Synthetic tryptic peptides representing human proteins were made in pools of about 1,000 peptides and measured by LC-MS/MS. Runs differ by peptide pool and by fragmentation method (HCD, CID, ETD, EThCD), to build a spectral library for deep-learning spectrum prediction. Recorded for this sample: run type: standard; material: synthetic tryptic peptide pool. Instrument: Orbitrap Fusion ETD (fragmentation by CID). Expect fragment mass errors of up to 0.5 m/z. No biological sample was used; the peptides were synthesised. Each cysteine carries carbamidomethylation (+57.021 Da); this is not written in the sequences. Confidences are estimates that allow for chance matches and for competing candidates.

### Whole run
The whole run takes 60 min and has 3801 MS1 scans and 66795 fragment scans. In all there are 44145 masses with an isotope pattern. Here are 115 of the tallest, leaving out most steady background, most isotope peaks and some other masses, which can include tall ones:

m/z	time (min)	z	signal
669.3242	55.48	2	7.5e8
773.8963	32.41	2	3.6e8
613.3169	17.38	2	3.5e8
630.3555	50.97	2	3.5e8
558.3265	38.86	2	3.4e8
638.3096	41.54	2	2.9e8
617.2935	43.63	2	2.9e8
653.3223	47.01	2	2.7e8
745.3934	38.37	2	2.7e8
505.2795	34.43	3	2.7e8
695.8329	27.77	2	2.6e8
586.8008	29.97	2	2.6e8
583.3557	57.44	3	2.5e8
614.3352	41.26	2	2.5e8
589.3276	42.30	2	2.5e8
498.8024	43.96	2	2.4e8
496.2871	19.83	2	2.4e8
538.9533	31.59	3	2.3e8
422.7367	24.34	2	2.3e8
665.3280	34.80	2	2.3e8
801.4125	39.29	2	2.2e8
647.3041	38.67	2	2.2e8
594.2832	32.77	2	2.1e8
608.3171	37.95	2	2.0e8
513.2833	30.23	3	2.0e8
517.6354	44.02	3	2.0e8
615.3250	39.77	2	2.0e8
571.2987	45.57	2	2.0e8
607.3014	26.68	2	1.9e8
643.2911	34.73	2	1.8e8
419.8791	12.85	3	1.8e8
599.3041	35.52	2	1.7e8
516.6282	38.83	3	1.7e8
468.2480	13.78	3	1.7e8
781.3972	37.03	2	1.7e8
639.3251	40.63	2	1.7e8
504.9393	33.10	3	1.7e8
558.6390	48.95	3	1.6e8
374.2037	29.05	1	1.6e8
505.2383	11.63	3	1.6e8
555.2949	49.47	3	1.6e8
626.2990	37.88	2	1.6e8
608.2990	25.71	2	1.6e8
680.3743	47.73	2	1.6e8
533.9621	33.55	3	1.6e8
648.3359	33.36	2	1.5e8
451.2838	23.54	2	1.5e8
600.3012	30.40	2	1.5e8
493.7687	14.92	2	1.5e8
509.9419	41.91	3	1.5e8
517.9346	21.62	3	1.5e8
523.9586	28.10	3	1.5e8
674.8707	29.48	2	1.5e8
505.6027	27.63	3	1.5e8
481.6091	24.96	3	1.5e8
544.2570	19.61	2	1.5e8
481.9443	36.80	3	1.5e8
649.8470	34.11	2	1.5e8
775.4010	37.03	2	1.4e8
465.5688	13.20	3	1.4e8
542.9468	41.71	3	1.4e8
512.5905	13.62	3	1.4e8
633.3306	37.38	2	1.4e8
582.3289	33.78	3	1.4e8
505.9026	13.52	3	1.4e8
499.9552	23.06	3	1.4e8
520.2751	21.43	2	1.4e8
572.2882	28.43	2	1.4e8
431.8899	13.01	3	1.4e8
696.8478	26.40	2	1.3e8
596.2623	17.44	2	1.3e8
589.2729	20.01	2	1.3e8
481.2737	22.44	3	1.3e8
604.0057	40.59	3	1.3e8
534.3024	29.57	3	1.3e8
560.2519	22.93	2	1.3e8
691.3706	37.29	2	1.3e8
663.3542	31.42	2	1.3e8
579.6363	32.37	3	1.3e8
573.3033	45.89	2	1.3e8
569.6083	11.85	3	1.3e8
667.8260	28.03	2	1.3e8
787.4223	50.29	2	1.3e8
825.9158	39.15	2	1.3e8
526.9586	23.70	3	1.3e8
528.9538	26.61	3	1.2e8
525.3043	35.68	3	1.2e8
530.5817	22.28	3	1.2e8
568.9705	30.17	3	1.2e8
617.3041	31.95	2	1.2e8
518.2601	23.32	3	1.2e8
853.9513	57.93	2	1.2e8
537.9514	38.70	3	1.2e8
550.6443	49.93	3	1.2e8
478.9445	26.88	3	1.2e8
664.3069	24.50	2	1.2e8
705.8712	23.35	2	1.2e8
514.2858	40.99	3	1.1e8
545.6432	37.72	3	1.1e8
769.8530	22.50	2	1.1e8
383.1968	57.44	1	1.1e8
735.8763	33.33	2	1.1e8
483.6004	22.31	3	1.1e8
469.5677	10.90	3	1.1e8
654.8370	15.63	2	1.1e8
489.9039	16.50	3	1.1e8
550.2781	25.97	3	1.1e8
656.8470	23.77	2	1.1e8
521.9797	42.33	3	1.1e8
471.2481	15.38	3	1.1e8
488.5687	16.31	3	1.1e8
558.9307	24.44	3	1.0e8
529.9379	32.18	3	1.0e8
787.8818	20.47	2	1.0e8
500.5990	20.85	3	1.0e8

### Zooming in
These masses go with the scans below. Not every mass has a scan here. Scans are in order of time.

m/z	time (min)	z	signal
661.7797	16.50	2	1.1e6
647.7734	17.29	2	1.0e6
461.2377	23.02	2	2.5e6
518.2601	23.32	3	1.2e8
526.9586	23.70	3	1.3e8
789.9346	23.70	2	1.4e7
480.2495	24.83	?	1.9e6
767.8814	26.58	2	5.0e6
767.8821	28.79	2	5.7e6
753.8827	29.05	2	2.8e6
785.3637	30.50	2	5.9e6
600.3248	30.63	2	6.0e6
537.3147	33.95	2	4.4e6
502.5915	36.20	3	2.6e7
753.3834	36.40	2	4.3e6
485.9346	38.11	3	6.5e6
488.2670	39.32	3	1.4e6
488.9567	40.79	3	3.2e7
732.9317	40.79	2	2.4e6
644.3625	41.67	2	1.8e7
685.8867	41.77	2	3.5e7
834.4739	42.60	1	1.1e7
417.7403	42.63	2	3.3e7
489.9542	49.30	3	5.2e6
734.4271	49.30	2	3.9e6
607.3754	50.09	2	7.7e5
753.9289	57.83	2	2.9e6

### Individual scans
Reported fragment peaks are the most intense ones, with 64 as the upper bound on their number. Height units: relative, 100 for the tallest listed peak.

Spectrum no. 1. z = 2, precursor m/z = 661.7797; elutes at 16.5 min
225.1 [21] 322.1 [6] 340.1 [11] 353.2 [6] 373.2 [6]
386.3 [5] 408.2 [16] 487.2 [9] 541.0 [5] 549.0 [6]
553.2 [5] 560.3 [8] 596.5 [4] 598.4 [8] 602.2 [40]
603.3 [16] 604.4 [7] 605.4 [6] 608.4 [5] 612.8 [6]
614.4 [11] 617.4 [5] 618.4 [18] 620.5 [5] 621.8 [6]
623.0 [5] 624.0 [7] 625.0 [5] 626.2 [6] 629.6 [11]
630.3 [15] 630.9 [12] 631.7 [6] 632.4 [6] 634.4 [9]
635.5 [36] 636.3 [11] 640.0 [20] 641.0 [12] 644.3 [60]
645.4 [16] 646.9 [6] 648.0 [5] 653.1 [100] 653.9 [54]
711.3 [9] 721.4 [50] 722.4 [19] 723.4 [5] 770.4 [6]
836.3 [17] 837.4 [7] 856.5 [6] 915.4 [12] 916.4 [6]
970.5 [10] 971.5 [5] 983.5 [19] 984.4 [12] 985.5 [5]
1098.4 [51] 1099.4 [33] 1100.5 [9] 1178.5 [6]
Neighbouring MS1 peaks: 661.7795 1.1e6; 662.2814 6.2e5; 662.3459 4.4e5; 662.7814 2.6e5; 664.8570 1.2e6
Peptide: SHDFDPTDSSSK
Reliability: 99%
Lower-ranked matches: n/a
Assigned peaks:
225.1  b2
322.1  b3-18
340.1  b3
408.2  y4
487.2  b4
602.2  b5
603.3  b5 iso1
618.4  y11^2
653.1  prec-18^2
721.4  y7
722.4  y7 iso1
836.3  y8
837.4  y8 iso1
915.4  b8
916.4  b8 iso1
983.5  y9
1098.4  y10
1099.4  y10 iso1

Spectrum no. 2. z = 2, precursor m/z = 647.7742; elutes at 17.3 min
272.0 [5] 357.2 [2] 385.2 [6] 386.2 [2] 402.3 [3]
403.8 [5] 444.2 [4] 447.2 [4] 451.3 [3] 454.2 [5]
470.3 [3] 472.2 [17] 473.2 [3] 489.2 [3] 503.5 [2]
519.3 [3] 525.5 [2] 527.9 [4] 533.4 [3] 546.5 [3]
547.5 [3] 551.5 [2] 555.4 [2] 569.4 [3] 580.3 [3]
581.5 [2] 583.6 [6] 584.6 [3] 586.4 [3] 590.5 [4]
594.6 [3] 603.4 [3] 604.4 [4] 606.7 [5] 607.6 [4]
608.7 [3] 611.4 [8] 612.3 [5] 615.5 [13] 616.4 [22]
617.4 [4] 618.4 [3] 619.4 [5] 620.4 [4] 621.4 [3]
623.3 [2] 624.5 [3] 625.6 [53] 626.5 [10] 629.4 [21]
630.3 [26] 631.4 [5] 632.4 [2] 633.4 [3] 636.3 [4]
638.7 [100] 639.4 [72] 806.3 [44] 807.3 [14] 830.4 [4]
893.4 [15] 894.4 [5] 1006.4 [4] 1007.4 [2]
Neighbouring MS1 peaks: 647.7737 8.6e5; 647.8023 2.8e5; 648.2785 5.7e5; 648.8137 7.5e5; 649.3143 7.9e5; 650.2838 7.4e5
Peptide: QCLSPEEM[Oxidation]ER
Reliability: 99%
Lower-ranked matches: n/a
Assigned peaks:
272.0  b2-17
385.2  b3-17
402.3  b3
451.3  y3
472.2  b4-17
473.2  b4-17 iso1
489.2  b4
580.3  y4
638.7  prec-18^2
806.3  y6
807.3  y6 iso1
893.4  y7
894.4  y7 iso1
1006.4  y8
1007.4  y8 iso1

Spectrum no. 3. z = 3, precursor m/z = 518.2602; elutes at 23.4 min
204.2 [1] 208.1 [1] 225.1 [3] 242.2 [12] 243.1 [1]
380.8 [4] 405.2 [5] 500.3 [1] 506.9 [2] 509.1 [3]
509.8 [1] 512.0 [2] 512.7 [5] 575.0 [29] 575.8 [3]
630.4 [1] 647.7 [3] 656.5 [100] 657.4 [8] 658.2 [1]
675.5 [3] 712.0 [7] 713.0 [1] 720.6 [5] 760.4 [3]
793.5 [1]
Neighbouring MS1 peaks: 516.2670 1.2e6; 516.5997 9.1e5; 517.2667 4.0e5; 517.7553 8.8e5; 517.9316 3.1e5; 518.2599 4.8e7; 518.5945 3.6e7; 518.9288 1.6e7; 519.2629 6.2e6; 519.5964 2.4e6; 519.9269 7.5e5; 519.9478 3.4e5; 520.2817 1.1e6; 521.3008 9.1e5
Peptide: LQYPAGYPSDKEGK
Reliability: 99%
Lower-ranked matches: n/a
Assigned peaks:
204.2  y2
225.1  b2-17
242.2  b2
380.8  y7^2
405.2  b3
575.0  y11^2
630.4  b6
656.5  y12^2
675.5  b12^2
720.6  y13^2
760.4  y7
793.5  b7

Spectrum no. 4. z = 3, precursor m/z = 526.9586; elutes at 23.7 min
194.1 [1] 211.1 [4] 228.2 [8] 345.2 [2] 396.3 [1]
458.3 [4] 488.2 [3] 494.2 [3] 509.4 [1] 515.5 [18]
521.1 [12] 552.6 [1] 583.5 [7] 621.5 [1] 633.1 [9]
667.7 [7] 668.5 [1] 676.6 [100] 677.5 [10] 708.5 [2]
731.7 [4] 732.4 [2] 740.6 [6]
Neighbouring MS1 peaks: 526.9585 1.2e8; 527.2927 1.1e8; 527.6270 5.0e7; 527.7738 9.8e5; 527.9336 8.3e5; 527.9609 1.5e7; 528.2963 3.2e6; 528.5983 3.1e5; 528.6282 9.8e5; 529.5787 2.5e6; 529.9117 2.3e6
Peptide: VQSVSQNKSYLAVR
Reliability: 99%
Lower-ranked matches: n/a
Assigned peaks:
211.1  b2-17
228.2  b2
345.2  y3
458.3  y4
494.2  y13^3
521.1  prec-18^3
583.5  y10^2
633.1  y11^2
676.6  y12^2
708.5  y6
740.6  y13^2

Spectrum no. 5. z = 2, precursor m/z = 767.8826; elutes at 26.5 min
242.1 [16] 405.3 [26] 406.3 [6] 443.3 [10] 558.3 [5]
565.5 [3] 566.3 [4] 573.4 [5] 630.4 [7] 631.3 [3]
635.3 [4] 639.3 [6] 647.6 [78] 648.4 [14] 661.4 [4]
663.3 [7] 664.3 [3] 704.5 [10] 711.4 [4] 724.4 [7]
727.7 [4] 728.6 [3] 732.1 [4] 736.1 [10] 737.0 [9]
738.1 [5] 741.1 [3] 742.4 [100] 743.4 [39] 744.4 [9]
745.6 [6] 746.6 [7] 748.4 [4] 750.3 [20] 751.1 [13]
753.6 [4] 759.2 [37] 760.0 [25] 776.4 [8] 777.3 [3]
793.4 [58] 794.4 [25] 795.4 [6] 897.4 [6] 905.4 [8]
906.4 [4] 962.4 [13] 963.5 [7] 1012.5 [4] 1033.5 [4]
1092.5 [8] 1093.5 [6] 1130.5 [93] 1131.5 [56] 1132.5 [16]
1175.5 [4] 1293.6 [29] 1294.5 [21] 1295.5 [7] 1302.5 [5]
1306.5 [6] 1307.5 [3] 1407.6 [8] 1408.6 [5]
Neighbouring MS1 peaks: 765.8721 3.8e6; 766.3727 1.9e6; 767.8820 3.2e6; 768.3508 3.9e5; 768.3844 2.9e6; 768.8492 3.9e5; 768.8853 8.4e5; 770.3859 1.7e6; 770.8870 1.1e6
Against scan 3, this peptide measures about 18.01 Da lighter. Recurring here: scan 3's b2, b3, b6 and b7. Moved by the same mass, divided by the ion's charge: scan 3's y7 to 742.4, y12^2 to 647.6, y13^2 to 711.4.
Peptide: LQYPAGYPSDKE[Dehydrated]GK
Reliability: 85%
Lower-ranked matches: another sequence or form, 15%
Assigned peaks:
242.1  b2
405.3  b3
406.3  b3 iso1
443.3  y4
558.3  y5
573.4  b5
630.4  b6
631.3  b6 iso1
647.6  y12^2
711.4  y13^2
724.4  y7-18
742.4  y7
743.4  y7 iso1
759.2  prec-18^2
776.4  b7-17
777.3  b7-17 iso1
793.4  b7
794.4  b7 iso1
905.4  y8
906.4  y8 iso1
962.4  y9
963.5  y9 iso1
1033.5  y10
1092.5  b10
1093.5  b10 iso1
1130.5  y11
1131.5  y11 iso1
1293.6  y12
1294.5  y12 iso1

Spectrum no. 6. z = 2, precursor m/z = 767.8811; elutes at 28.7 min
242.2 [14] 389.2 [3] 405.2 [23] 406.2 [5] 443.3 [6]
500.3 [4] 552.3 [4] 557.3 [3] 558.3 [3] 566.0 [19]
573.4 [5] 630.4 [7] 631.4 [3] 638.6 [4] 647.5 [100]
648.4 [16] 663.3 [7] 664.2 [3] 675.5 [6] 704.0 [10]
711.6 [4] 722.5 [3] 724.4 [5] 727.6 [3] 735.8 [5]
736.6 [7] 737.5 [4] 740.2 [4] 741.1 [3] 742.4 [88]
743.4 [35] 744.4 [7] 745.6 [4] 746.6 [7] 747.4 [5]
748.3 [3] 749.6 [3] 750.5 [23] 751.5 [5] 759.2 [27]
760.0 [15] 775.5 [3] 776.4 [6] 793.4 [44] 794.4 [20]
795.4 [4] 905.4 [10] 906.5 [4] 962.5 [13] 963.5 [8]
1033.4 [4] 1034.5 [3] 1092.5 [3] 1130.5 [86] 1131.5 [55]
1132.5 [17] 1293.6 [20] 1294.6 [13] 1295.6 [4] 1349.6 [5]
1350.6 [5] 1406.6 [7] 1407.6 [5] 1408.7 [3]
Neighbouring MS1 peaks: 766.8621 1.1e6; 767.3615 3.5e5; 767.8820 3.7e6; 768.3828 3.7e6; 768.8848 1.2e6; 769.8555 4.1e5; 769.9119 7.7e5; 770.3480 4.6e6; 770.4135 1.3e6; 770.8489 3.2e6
Peptide: no reliable match

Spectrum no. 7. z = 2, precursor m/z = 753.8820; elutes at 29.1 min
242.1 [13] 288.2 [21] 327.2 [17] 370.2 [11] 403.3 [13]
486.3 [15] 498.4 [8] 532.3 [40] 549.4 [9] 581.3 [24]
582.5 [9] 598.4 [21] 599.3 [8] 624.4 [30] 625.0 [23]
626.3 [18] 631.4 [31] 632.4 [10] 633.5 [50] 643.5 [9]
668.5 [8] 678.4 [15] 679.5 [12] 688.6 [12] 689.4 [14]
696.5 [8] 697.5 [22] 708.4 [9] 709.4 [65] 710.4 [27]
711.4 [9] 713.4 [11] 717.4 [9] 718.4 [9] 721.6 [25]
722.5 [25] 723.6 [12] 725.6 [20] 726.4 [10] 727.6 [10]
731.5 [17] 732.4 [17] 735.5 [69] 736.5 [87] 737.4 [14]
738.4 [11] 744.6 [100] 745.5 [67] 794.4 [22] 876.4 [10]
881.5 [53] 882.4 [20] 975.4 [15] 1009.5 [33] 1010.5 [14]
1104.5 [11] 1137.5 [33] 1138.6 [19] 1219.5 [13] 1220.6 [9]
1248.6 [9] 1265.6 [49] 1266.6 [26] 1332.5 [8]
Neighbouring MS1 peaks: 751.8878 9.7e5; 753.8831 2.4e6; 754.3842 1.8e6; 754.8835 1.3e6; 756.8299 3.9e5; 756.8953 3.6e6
Peptide: IQQQQSYVEDLR
Reliability: 99%
Lower-ranked matches: n/a
Assigned peaks:
242.1  b2
288.2  y2
370.2  b3
403.3  y3
498.4  b4
532.3  y4
598.4  a5
626.3  b5
631.4  y5
632.4  y5 iso1
633.5  y10^2
697.5  y11^2
713.4  b6
744.6  prec-18^2
794.4  y6
876.4  b7
881.5  y7
882.4  y7 iso1
975.4  b8
1009.5  y8
1010.5  y8 iso1
1104.5  b9
1137.5  y9
1138.6  y9 iso1
1219.5  b10
1220.6  b10 iso1
1248.6  y10-17
1265.6  y10
1266.6  y10 iso1
1332.5  b11

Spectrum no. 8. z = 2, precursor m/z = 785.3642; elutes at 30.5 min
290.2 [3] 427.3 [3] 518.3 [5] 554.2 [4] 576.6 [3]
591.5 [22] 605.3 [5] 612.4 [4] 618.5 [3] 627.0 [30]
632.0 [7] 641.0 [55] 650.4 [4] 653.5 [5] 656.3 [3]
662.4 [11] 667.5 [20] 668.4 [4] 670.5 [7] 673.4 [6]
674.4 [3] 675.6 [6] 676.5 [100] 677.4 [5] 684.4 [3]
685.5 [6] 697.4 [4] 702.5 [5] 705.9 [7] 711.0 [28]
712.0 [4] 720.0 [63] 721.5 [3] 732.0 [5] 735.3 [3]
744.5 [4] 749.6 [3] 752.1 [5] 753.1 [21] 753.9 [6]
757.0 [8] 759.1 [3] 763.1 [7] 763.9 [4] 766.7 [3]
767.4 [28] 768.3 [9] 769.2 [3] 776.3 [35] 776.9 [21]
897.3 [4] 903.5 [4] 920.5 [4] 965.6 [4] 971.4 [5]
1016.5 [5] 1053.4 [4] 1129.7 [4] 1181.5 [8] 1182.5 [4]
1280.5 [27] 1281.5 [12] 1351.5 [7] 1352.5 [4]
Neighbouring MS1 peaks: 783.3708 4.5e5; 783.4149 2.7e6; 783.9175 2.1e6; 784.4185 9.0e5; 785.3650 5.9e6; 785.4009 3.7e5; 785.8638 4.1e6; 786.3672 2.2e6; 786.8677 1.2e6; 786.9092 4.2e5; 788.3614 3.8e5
Peptide: AEQM[Oxidation]EYERQVASL
Reliability: 99%
Lower-ranked matches: n/a
Assigned peaks:
290.2  y3
591.5  b9^2
605.3  b5
641.0  b10^2
656.3  y6-17
667.5  b11-18^2
673.4  y6
674.4  y6 iso1
676.5  b11^2 or y11-18^2
685.5  y11^2
711.0  b12-18^2
720.0  b12^2
768.3  b6
769.2  b6 iso1
776.3  prec-18^2
897.3  b7
965.6  y8
1053.4  b8
1181.5  b9
1182.5  b9 iso1
1280.5  b10
1281.5  b10 iso1
1351.5  b11

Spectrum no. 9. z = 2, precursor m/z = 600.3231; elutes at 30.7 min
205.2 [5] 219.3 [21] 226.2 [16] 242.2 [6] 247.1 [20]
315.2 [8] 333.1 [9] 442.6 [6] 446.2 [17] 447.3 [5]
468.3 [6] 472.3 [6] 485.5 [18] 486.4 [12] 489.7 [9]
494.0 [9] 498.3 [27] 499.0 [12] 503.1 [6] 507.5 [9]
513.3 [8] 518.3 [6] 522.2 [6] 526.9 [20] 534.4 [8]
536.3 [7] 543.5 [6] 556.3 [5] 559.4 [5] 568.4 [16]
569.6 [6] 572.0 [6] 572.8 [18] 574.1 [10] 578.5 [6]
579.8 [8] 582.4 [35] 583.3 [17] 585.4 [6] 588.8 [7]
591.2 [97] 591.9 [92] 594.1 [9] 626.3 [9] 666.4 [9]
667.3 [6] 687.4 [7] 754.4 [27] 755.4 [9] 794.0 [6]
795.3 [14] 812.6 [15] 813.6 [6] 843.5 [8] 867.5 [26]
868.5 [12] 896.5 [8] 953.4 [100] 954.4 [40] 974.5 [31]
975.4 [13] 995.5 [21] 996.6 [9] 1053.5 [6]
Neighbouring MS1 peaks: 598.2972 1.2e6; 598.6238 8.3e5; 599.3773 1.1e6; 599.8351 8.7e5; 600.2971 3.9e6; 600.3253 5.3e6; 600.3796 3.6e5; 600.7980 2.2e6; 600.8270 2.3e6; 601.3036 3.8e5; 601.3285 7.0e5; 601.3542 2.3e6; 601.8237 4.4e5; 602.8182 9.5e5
Peptide: GEAVRLQLQGE
Reliability: 99%
Lower-ranked matches: n/a
Assigned peaks:
205.2  y2
315.2  y3-18
333.1  y3
446.2  y4
447.3  y4 iso1
498.3  b9^2 or y9-18^2
507.5  y9^2
513.3  b5
526.9  b10^2
556.3  y5-18
572.0  y10^2
574.1  y5
591.2  prec-18^2
626.3  b6
687.4  y6
754.4  b7
755.4  b7 iso1
843.5  y7
867.5  b8
868.5  b8 iso1
995.5  b9
996.6  b9 iso1

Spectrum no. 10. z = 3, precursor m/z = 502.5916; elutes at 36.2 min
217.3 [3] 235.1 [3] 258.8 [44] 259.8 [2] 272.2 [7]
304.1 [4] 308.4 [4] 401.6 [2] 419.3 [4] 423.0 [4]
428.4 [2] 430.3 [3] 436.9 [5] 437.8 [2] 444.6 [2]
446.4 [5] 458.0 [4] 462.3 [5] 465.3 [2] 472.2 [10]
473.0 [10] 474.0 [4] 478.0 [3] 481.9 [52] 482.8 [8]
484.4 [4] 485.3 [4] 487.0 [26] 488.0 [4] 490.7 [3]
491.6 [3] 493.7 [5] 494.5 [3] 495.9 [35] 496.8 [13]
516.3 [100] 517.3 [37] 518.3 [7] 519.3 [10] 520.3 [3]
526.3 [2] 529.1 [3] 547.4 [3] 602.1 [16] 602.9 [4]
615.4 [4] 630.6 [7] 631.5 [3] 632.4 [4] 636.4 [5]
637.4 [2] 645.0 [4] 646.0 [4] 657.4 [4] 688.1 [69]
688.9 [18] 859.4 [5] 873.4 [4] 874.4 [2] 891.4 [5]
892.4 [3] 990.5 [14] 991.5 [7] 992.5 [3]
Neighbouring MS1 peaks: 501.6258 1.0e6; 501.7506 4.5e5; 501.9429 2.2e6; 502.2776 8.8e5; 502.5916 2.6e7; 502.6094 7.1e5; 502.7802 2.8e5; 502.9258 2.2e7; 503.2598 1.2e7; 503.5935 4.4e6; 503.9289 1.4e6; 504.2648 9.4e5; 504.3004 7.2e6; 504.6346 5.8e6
Peptide: MN[Deamidated]GPAGKSFVPFPR
Reliability: 98%
Lower-ranked matches: n/a
Assigned peaks:
258.8  y4^2
272.2  y2
304.1  b3
419.3  y3
472.2  b5
487.0  b10-18^2
495.9  b10^2
516.3  y4
517.3  y4 iso1
529.1  b6
602.1  y11^2
615.4  y5
688.1  y13^2
873.4  b9-18
891.4  b9
892.4  b9 iso1
990.5  b10
991.5  b10 iso1

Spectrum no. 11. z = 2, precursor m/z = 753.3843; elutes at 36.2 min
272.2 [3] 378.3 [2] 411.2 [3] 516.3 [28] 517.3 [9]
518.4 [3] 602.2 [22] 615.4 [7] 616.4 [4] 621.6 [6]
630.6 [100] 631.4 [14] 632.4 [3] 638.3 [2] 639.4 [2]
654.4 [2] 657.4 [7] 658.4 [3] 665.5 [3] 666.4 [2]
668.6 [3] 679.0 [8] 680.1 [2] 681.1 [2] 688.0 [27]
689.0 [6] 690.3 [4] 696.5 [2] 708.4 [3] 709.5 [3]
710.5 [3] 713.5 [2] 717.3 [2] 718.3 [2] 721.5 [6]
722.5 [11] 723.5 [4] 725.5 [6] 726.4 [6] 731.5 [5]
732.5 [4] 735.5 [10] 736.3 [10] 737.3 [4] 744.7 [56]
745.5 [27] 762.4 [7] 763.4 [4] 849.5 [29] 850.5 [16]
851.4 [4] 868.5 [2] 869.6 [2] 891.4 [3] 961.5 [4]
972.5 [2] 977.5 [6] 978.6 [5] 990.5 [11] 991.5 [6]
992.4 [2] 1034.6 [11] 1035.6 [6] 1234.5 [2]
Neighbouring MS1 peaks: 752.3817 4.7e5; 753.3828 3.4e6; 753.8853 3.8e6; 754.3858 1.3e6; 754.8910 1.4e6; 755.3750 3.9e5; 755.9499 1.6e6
Same neutral mass as scan 10, in a different charge state and at about the same time. Recurring here: scan 10's b9, b10, y2, y4, y5, y11^2 and y13^2.
Peptide: MN[Deamidated]GPAGKSFVPFPR
Reliability: 80%
Lower-ranked matches: another sequence or form, 20%
Assigned peaks:
272.2  y2
516.3  y4
517.3  y4 iso1
602.2  y11^2
615.4  y5
616.4  y5 iso1
630.6  y12^2
657.4  b7
658.4  b7 iso1
679.0  y13-18^2
688.0  y13^2
726.4  b8-18
744.7  prec-18^2
762.4  y6
763.4  y6 iso1
849.5  y7
850.5  y7 iso1
891.4  b9
972.5  b10-18
977.5  y8
990.5  b10
991.5  b10 iso1
1034.6  y9
1035.6  y9 iso1
1234.5  b12

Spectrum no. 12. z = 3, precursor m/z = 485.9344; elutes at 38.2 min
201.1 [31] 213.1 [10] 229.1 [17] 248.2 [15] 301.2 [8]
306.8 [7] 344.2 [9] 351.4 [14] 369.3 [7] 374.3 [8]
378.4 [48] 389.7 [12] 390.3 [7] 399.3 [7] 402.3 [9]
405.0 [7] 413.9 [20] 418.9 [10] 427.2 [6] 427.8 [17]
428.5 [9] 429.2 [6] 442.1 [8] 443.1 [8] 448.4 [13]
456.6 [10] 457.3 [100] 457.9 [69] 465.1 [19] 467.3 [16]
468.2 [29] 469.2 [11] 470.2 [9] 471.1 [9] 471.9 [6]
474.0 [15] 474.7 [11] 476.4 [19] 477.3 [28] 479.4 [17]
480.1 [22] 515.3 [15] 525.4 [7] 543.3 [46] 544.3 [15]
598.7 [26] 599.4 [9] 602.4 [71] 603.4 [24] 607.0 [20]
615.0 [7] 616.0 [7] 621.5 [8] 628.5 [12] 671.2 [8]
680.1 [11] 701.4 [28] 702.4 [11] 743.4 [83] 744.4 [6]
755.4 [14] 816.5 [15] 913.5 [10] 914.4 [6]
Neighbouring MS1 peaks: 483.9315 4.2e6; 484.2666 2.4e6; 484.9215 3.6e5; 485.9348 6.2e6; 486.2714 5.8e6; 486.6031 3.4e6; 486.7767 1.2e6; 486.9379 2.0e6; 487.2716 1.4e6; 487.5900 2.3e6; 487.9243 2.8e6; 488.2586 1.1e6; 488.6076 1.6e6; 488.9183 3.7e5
Peptide: PKVSMPDVDLNLK
Reliability: 99%
Lower-ranked matches: n/a
Assigned peaks:
351.4  y6^2
369.3  b7-18^2
374.3  y3
378.4  b7^2
427.8  b8^2
457.3  y8^2
476.4  b9-18^2
480.1  prec-18^3
525.4  b5-18
543.3  b5
544.3  b5 iso1
598.7  b11^2
602.4  y5
603.4  y5 iso1
616.0  y11^2
680.1  y12^2
701.4  y6
702.4  y6 iso1
755.4  b7
816.5  y7
913.5  y8
914.4  y8 iso1

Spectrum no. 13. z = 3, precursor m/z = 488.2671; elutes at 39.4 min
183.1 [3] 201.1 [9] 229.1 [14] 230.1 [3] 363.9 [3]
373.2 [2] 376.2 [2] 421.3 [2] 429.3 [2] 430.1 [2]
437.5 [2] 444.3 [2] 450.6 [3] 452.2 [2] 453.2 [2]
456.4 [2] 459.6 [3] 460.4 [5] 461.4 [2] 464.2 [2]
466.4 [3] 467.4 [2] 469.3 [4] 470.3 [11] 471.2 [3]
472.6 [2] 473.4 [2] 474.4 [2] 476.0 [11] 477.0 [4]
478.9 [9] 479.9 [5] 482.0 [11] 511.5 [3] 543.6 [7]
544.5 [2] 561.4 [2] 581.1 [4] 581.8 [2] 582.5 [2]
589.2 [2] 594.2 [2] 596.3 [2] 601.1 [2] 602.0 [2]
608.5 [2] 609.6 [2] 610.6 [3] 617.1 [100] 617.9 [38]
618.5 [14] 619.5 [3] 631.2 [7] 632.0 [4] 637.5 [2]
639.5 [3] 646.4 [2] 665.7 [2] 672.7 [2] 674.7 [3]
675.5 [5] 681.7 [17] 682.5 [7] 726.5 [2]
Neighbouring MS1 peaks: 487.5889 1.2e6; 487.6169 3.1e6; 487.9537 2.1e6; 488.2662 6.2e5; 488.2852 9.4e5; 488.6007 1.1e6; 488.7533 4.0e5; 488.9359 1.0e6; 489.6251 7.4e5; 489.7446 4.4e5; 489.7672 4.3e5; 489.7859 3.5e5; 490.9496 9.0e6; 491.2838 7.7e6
Peptide: unknown

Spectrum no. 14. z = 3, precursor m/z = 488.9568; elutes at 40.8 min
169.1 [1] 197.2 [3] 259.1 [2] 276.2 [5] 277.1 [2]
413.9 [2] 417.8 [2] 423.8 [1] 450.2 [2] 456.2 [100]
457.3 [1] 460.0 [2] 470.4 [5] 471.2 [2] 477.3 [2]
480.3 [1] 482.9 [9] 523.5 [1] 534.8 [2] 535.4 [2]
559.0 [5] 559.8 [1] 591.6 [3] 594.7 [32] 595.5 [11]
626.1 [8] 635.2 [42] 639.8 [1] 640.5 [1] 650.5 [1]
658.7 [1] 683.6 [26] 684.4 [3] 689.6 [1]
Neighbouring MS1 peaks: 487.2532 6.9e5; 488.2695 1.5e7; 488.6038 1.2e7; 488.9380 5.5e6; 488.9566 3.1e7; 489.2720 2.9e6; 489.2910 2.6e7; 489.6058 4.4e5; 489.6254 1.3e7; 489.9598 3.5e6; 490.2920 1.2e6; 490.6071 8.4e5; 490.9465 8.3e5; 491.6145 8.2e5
Peptide: VPSLELGPRDLIR
Reliability: 99%
Lower-ranked matches: n/a
Assigned peaks:
197.2  b2
456.2  y12^3
470.4  y8^2
482.9  prec-18^3
534.8  y9^2
591.6  y10^2
635.2  y11^2
683.6  y12^2

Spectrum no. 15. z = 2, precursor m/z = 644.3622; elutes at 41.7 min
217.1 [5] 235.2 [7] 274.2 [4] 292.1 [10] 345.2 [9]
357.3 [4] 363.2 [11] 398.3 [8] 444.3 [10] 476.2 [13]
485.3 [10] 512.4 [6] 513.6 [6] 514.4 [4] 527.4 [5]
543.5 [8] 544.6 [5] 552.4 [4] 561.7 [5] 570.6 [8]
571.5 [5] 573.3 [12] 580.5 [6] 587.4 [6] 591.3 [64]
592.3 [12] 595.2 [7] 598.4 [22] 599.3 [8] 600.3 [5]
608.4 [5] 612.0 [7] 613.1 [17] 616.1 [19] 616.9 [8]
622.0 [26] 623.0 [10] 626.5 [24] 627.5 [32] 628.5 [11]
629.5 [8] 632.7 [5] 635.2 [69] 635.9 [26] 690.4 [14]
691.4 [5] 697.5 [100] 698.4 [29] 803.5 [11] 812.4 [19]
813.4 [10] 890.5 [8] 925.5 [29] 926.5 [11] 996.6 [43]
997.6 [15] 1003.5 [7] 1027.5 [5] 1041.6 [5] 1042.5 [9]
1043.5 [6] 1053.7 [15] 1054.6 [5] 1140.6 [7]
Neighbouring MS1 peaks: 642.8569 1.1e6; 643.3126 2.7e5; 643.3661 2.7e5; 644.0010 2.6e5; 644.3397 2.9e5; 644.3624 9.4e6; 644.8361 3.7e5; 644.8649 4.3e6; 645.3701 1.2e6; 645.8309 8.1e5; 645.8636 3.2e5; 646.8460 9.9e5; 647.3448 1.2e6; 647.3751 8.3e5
Peptide: AYGVPVKPMTPK
Reliability: 60%
Lower-ranked matches: another sequence or form, 40%
Assigned peaks:
217.1  b2-18
235.2  b2
274.2  b3-18
292.1  b3
345.2  y3
363.2  a4
476.2  y4
527.4  y10^2
573.3  y5
587.4  b6
635.2  prec-18^2
697.5  b7-18
812.4  b8
813.4  b8 iso1
925.5  b9-18
996.6  y9
997.6  y9 iso1
1027.5  b10-17
1053.7  y10
1054.6  y10 iso1

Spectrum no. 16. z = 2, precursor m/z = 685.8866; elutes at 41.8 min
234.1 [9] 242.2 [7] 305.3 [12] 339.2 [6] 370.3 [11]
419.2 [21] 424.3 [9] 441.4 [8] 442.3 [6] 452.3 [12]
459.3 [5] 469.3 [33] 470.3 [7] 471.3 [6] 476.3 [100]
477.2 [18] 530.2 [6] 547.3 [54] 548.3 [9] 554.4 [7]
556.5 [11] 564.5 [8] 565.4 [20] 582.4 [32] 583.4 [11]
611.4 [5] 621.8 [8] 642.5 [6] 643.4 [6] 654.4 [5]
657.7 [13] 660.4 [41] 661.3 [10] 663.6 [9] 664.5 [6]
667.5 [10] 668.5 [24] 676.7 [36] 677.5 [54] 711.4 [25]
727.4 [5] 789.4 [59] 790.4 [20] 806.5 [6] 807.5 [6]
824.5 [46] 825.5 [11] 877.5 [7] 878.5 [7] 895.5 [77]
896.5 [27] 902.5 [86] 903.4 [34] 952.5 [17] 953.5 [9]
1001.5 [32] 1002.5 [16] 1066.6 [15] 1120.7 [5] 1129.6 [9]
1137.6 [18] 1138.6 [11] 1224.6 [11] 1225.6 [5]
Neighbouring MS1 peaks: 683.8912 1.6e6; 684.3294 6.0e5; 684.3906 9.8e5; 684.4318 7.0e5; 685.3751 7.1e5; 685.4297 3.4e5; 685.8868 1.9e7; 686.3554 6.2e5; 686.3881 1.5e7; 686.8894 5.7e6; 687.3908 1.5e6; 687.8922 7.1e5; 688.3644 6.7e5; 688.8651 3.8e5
Peptide: AGLQVLELAGNASK
Reliability: 99%
Lower-ranked matches: n/a
Assigned peaks:
234.1  y2
242.2  b3
305.3  y3
370.3  b4
419.2  y4
441.4  a5
452.3  b5-17
459.3  y5-17
469.3  b5
470.3  b5 iso1
476.3  y5
477.2  y5 iso1
530.2  y6-17
547.3  y6
548.3  y6 iso1
554.4  a6
556.5  y11-18^2
564.5  b6-18
565.4  y11^2 or b6-17
582.4  b6
583.4  b6 iso1
621.8  y12^2
643.4  y7-17
660.4  y7
661.3  y7 iso1
676.7  prec-18^2
711.4  b7
789.4  y8
790.4  y8 iso1
806.5  b8-18
824.5  b8
825.5  b8 iso1
877.5  b9-18
895.5  b9
896.5  b9 iso1
902.5  y9
903.4  y9 iso1
952.5  b10
953.5  b10 iso1
1001.5  y10
1002.5  y10 iso1
1066.6  b11
1120.7  b12-17
1129.6  y11
1137.6  b12
1138.6  b12 iso1
1224.6  b13

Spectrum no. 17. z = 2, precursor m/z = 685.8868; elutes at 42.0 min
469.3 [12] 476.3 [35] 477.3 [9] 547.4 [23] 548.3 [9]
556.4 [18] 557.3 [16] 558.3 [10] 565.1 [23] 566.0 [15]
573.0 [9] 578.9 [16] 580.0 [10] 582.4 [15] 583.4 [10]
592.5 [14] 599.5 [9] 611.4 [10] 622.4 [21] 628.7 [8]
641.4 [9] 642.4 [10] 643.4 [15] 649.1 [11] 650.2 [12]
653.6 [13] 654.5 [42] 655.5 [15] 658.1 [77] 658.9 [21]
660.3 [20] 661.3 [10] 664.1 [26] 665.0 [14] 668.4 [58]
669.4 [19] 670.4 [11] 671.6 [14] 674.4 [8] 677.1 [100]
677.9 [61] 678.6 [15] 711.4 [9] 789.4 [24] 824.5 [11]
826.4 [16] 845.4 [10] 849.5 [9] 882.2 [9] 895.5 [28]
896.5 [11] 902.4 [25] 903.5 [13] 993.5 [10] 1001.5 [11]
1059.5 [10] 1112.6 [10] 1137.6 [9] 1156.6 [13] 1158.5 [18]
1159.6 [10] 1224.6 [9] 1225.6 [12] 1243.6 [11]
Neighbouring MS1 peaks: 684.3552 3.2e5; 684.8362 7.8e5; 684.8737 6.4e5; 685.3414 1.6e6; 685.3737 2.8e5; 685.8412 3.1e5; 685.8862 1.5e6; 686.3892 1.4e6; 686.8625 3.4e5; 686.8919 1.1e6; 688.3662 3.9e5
The same precursor as scan 16 and at about the same time. Shared peaks include that scan's b12, b13, y5, y6, y7, y8, y9 and y10.
Peptide: AGLQVLELAGNASK
Reliability: 99%
Lower-ranked matches: n/a
Assigned peaks:
469.3  b5
476.3  y5
477.3  y5 iso1
547.4  y6
548.3  y6 iso1
582.4  b6
642.4  y7-18
660.3  y7
661.3  y7 iso1
677.1  prec-18^2
711.4  b7
789.4  y8
824.5  b8
895.5  b9
896.5  b9 iso1
902.4  y9
903.5  y9 iso1
1001.5  y10
1112.6  y11-17
1137.6  b12
1224.6  b13

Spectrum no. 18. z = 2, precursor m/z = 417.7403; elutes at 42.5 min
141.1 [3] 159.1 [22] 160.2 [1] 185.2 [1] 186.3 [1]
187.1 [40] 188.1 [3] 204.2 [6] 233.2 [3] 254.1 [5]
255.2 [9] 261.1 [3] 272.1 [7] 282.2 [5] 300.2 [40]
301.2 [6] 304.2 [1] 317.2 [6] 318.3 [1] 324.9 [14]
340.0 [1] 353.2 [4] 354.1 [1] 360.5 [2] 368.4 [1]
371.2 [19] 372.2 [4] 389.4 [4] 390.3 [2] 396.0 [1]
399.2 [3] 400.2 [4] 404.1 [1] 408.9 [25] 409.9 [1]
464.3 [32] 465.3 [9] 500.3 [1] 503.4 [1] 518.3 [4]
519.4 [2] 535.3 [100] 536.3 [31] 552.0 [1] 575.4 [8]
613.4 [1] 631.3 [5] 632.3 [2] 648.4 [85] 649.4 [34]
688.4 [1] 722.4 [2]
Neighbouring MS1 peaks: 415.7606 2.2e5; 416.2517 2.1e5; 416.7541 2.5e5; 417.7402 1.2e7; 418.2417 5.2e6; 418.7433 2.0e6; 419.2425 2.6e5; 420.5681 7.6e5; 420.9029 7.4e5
Peptide: DALAFLGK
Reliability: 99%
Lower-ranked matches: n/a
Assigned peaks:
159.1  a2
187.1  b2
204.2  y2
272.1  a3
282.2  b3-18
300.2  b3
317.2  y3
324.9  y6^2
353.2  b4-18
354.1  b4-18 iso1
360.5  y7^2
371.2  b4
372.2  b4 iso1
408.9  prec-18^2
464.3  y4
465.3  y4 iso1
535.3  y5
536.3  y5 iso1
631.3  b6
632.3  b6 iso1
648.4  y6
649.4  y6 iso1

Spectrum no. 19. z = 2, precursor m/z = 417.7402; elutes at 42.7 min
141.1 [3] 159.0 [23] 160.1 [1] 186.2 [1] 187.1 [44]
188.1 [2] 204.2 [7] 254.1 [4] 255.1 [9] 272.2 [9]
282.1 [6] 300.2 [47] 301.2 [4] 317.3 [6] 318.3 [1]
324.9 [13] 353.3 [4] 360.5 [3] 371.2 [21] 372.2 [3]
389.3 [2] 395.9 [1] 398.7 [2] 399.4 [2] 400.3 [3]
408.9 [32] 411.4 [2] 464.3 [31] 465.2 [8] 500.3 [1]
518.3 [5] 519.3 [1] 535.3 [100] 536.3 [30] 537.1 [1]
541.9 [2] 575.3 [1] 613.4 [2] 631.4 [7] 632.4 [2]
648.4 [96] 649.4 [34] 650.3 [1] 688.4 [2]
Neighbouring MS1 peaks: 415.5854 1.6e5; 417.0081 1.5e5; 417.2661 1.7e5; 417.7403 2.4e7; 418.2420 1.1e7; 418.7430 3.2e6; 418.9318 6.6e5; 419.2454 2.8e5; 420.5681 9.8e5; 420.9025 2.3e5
The same precursor as scan 18 and at about the same time. Recurring here: scan 18's b4, y2, y3, y4, y5, y6, y6^2 and y7^2.
Peptide: DALAFLGK
Reliability: 99%
Lower-ranked matches: n/a
Assigned peaks:
159.0  a2
187.1  b2
204.2  y2
272.2  a3
282.1  b3-18
300.2  b3
317.3  y3
324.9  y6^2
353.3  b4-18
360.5  y7^2
371.2  b4
372.2  b4 iso1
408.9  prec-18^2
464.3  y4
465.2  y4 iso1
535.3  y5
536.3  y5 iso1
648.4  y6
649.4  y6 iso1
688.4  b7

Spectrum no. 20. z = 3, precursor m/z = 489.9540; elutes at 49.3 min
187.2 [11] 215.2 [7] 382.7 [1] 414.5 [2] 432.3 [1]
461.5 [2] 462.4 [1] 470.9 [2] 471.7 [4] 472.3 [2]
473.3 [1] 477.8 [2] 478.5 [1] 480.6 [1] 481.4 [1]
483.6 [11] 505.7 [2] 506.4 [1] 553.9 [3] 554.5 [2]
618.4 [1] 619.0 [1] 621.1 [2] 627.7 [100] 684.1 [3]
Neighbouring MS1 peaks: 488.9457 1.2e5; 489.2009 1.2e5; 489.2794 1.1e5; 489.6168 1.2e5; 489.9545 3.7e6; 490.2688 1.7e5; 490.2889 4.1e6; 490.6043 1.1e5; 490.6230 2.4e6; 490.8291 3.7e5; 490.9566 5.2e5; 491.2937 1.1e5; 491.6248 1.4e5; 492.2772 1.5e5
Peptide: TLFSIKEFILEK
Reliability: 80%
Lower-ranked matches: another sequence or form, 20%
Assigned peaks:
187.2  a2
215.2  b2
483.6  b8^2
553.9  y9^2
627.7  y10^2
684.1  y11^2

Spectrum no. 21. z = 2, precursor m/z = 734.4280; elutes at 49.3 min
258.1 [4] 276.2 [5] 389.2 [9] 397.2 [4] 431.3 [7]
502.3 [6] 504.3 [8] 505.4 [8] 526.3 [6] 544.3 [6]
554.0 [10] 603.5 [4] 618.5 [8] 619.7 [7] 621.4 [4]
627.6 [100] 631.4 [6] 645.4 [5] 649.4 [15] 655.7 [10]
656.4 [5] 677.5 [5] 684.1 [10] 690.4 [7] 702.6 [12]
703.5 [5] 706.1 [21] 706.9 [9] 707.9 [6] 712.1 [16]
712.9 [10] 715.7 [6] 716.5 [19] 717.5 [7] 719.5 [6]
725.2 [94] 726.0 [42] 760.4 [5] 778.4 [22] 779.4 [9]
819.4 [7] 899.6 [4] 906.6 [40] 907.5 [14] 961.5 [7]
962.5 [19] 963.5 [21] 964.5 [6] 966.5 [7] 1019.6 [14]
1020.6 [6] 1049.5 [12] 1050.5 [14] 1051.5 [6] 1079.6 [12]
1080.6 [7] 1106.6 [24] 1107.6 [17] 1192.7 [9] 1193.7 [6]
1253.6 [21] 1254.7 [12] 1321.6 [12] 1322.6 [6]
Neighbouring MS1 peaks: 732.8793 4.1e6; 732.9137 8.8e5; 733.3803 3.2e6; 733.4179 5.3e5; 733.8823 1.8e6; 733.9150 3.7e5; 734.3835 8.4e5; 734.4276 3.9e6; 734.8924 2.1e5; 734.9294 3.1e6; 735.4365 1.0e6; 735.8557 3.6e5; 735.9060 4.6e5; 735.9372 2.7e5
Peptide: TLFSIKEFILEK
Reliability: 99%
Lower-ranked matches: n/a
Assigned peaks:
258.1  y2-18
276.2  y2
389.2  y3
431.3  b4-18
502.3  y4
544.3  b5-18
554.0  y9^2
618.5  y10-18^2
627.6  y10^2
631.4  y5-18
649.4  y5
684.1  y11^2
690.4  b6
725.2  prec-18^2
760.4  y6-18
778.4  y6
779.4  y6 iso1
819.4  b7
906.6  y7
907.5  y7 iso1
966.5  b8
1019.6  y8
1020.6  y8 iso1
1079.6  b9
1080.6  b9 iso1
1106.6  y9
1107.6  y9 iso1
1192.7  b10
1193.7  b10 iso1
1253.6  y10
1254.7  y10 iso1
1321.6  b11
1322.6  b11 iso1

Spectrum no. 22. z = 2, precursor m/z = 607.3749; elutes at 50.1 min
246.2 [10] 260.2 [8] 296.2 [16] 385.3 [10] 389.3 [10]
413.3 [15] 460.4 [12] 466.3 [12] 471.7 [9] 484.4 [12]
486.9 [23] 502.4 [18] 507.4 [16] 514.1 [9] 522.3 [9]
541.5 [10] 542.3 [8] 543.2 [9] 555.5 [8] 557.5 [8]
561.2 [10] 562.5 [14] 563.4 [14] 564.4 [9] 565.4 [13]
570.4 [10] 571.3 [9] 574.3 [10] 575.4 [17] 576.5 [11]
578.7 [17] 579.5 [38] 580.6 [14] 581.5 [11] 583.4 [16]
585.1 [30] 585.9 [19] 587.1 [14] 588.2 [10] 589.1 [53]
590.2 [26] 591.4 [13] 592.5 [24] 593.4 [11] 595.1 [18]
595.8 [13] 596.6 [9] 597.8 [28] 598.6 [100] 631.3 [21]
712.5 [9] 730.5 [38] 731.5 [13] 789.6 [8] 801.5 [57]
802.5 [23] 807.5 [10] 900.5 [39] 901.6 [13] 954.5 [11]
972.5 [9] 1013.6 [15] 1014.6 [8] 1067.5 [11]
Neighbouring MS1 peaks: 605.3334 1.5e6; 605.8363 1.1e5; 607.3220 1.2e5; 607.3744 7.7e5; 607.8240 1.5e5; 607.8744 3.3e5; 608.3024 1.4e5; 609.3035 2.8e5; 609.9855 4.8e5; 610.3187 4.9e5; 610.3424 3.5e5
Peptide: LSIVAVELELK
Reliability: 99%
Lower-ranked matches: n/a
Assigned peaks:
260.2  y2
296.2  b3-18
385.3  a4
389.3  y3
413.3  b4
466.3  b5-18
502.4  y4
507.4  y9^2
555.5  a6
565.4  b6-18
583.4  b6
598.6  prec-18^2
631.3  y5
712.5  b7
730.5  y6
731.5  y6 iso1
801.5  y7
802.5  y7 iso1
807.5  b8-18
900.5  y8
901.6  y8 iso1
954.5  b9
1013.6  y9
1014.6  y9 iso1
1067.5  b10

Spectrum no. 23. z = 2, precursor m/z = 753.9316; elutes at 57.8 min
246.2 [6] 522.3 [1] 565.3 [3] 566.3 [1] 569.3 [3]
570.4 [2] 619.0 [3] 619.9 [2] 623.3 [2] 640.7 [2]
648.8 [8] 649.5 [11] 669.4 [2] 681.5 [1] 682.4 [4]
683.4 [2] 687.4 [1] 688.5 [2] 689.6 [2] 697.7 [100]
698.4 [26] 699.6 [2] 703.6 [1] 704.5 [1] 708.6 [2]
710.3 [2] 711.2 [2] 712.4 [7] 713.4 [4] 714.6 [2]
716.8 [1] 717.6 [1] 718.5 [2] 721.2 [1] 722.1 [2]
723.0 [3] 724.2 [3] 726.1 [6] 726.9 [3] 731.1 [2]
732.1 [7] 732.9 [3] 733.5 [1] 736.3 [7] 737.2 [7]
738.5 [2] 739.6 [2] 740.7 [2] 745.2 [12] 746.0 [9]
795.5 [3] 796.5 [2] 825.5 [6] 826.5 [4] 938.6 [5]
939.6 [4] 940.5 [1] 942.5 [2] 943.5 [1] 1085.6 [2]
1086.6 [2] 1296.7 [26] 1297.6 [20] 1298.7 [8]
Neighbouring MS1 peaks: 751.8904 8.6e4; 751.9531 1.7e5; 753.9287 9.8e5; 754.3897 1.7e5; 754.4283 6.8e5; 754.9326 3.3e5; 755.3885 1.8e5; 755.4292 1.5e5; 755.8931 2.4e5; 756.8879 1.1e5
Peptide: IPPNFLLFNLYR
Reliability: 99%
Lower-ranked matches: n/a
Assigned peaks:
565.3  y4
566.3  y4 iso1
569.3  b5
648.8  y10^2
682.4  b6
683.4  b6 iso1
697.7  y11^2
712.4  y5
713.4  y5 iso1
745.2  prec-18^2
795.5  b7
796.5  b7 iso1
825.5  y6
826.5  y6 iso1
938.6  y7
939.6  y7 iso1
942.5  b8
943.5  b8 iso1
1085.6  y8
1296.7  y10
1297.6  y10 iso1

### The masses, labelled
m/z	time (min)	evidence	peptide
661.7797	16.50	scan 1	SHDFDPTDSSSK
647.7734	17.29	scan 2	QCLSPEEM[Oxidation]ER
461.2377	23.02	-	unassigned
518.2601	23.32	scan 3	LQYPAGYPSDKEGK
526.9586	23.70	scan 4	VQSVSQNKSYLAVR
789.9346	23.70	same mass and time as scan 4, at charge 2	VQSVSQNKSYLAVR
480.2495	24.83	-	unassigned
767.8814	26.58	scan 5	LQYPAGYPSDKE[Dehydrated]GK
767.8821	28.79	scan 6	unassigned
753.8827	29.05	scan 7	IQQQQSYVEDLR
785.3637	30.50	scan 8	AEQM[Oxidation]EYERQVASL
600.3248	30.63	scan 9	GEAVRLQLQGE
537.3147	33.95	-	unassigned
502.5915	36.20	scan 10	MN[Deamidated]GPAGKSFVPFPR
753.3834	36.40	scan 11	MN[Deamidated]GPAGKSFVPFPR (uncertain)
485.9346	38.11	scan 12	PKVSMPDVDLNLK
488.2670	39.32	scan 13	unassigned
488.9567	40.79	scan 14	VPSLELGPRDLIR
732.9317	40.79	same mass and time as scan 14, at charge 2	VPSLELGPRDLIR
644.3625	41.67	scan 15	AYGVPVKPMTPK (uncertain)
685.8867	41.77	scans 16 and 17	AGLQVLELAGNASK
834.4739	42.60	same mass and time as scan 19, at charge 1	DALAFLGK
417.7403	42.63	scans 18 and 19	DALAFLGK
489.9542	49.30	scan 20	TLFSIKEFILEK (uncertain)
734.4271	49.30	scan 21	TLFSIKEFILEK
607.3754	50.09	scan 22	LSIVAVELELK
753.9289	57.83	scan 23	IPPNFLLFNLYR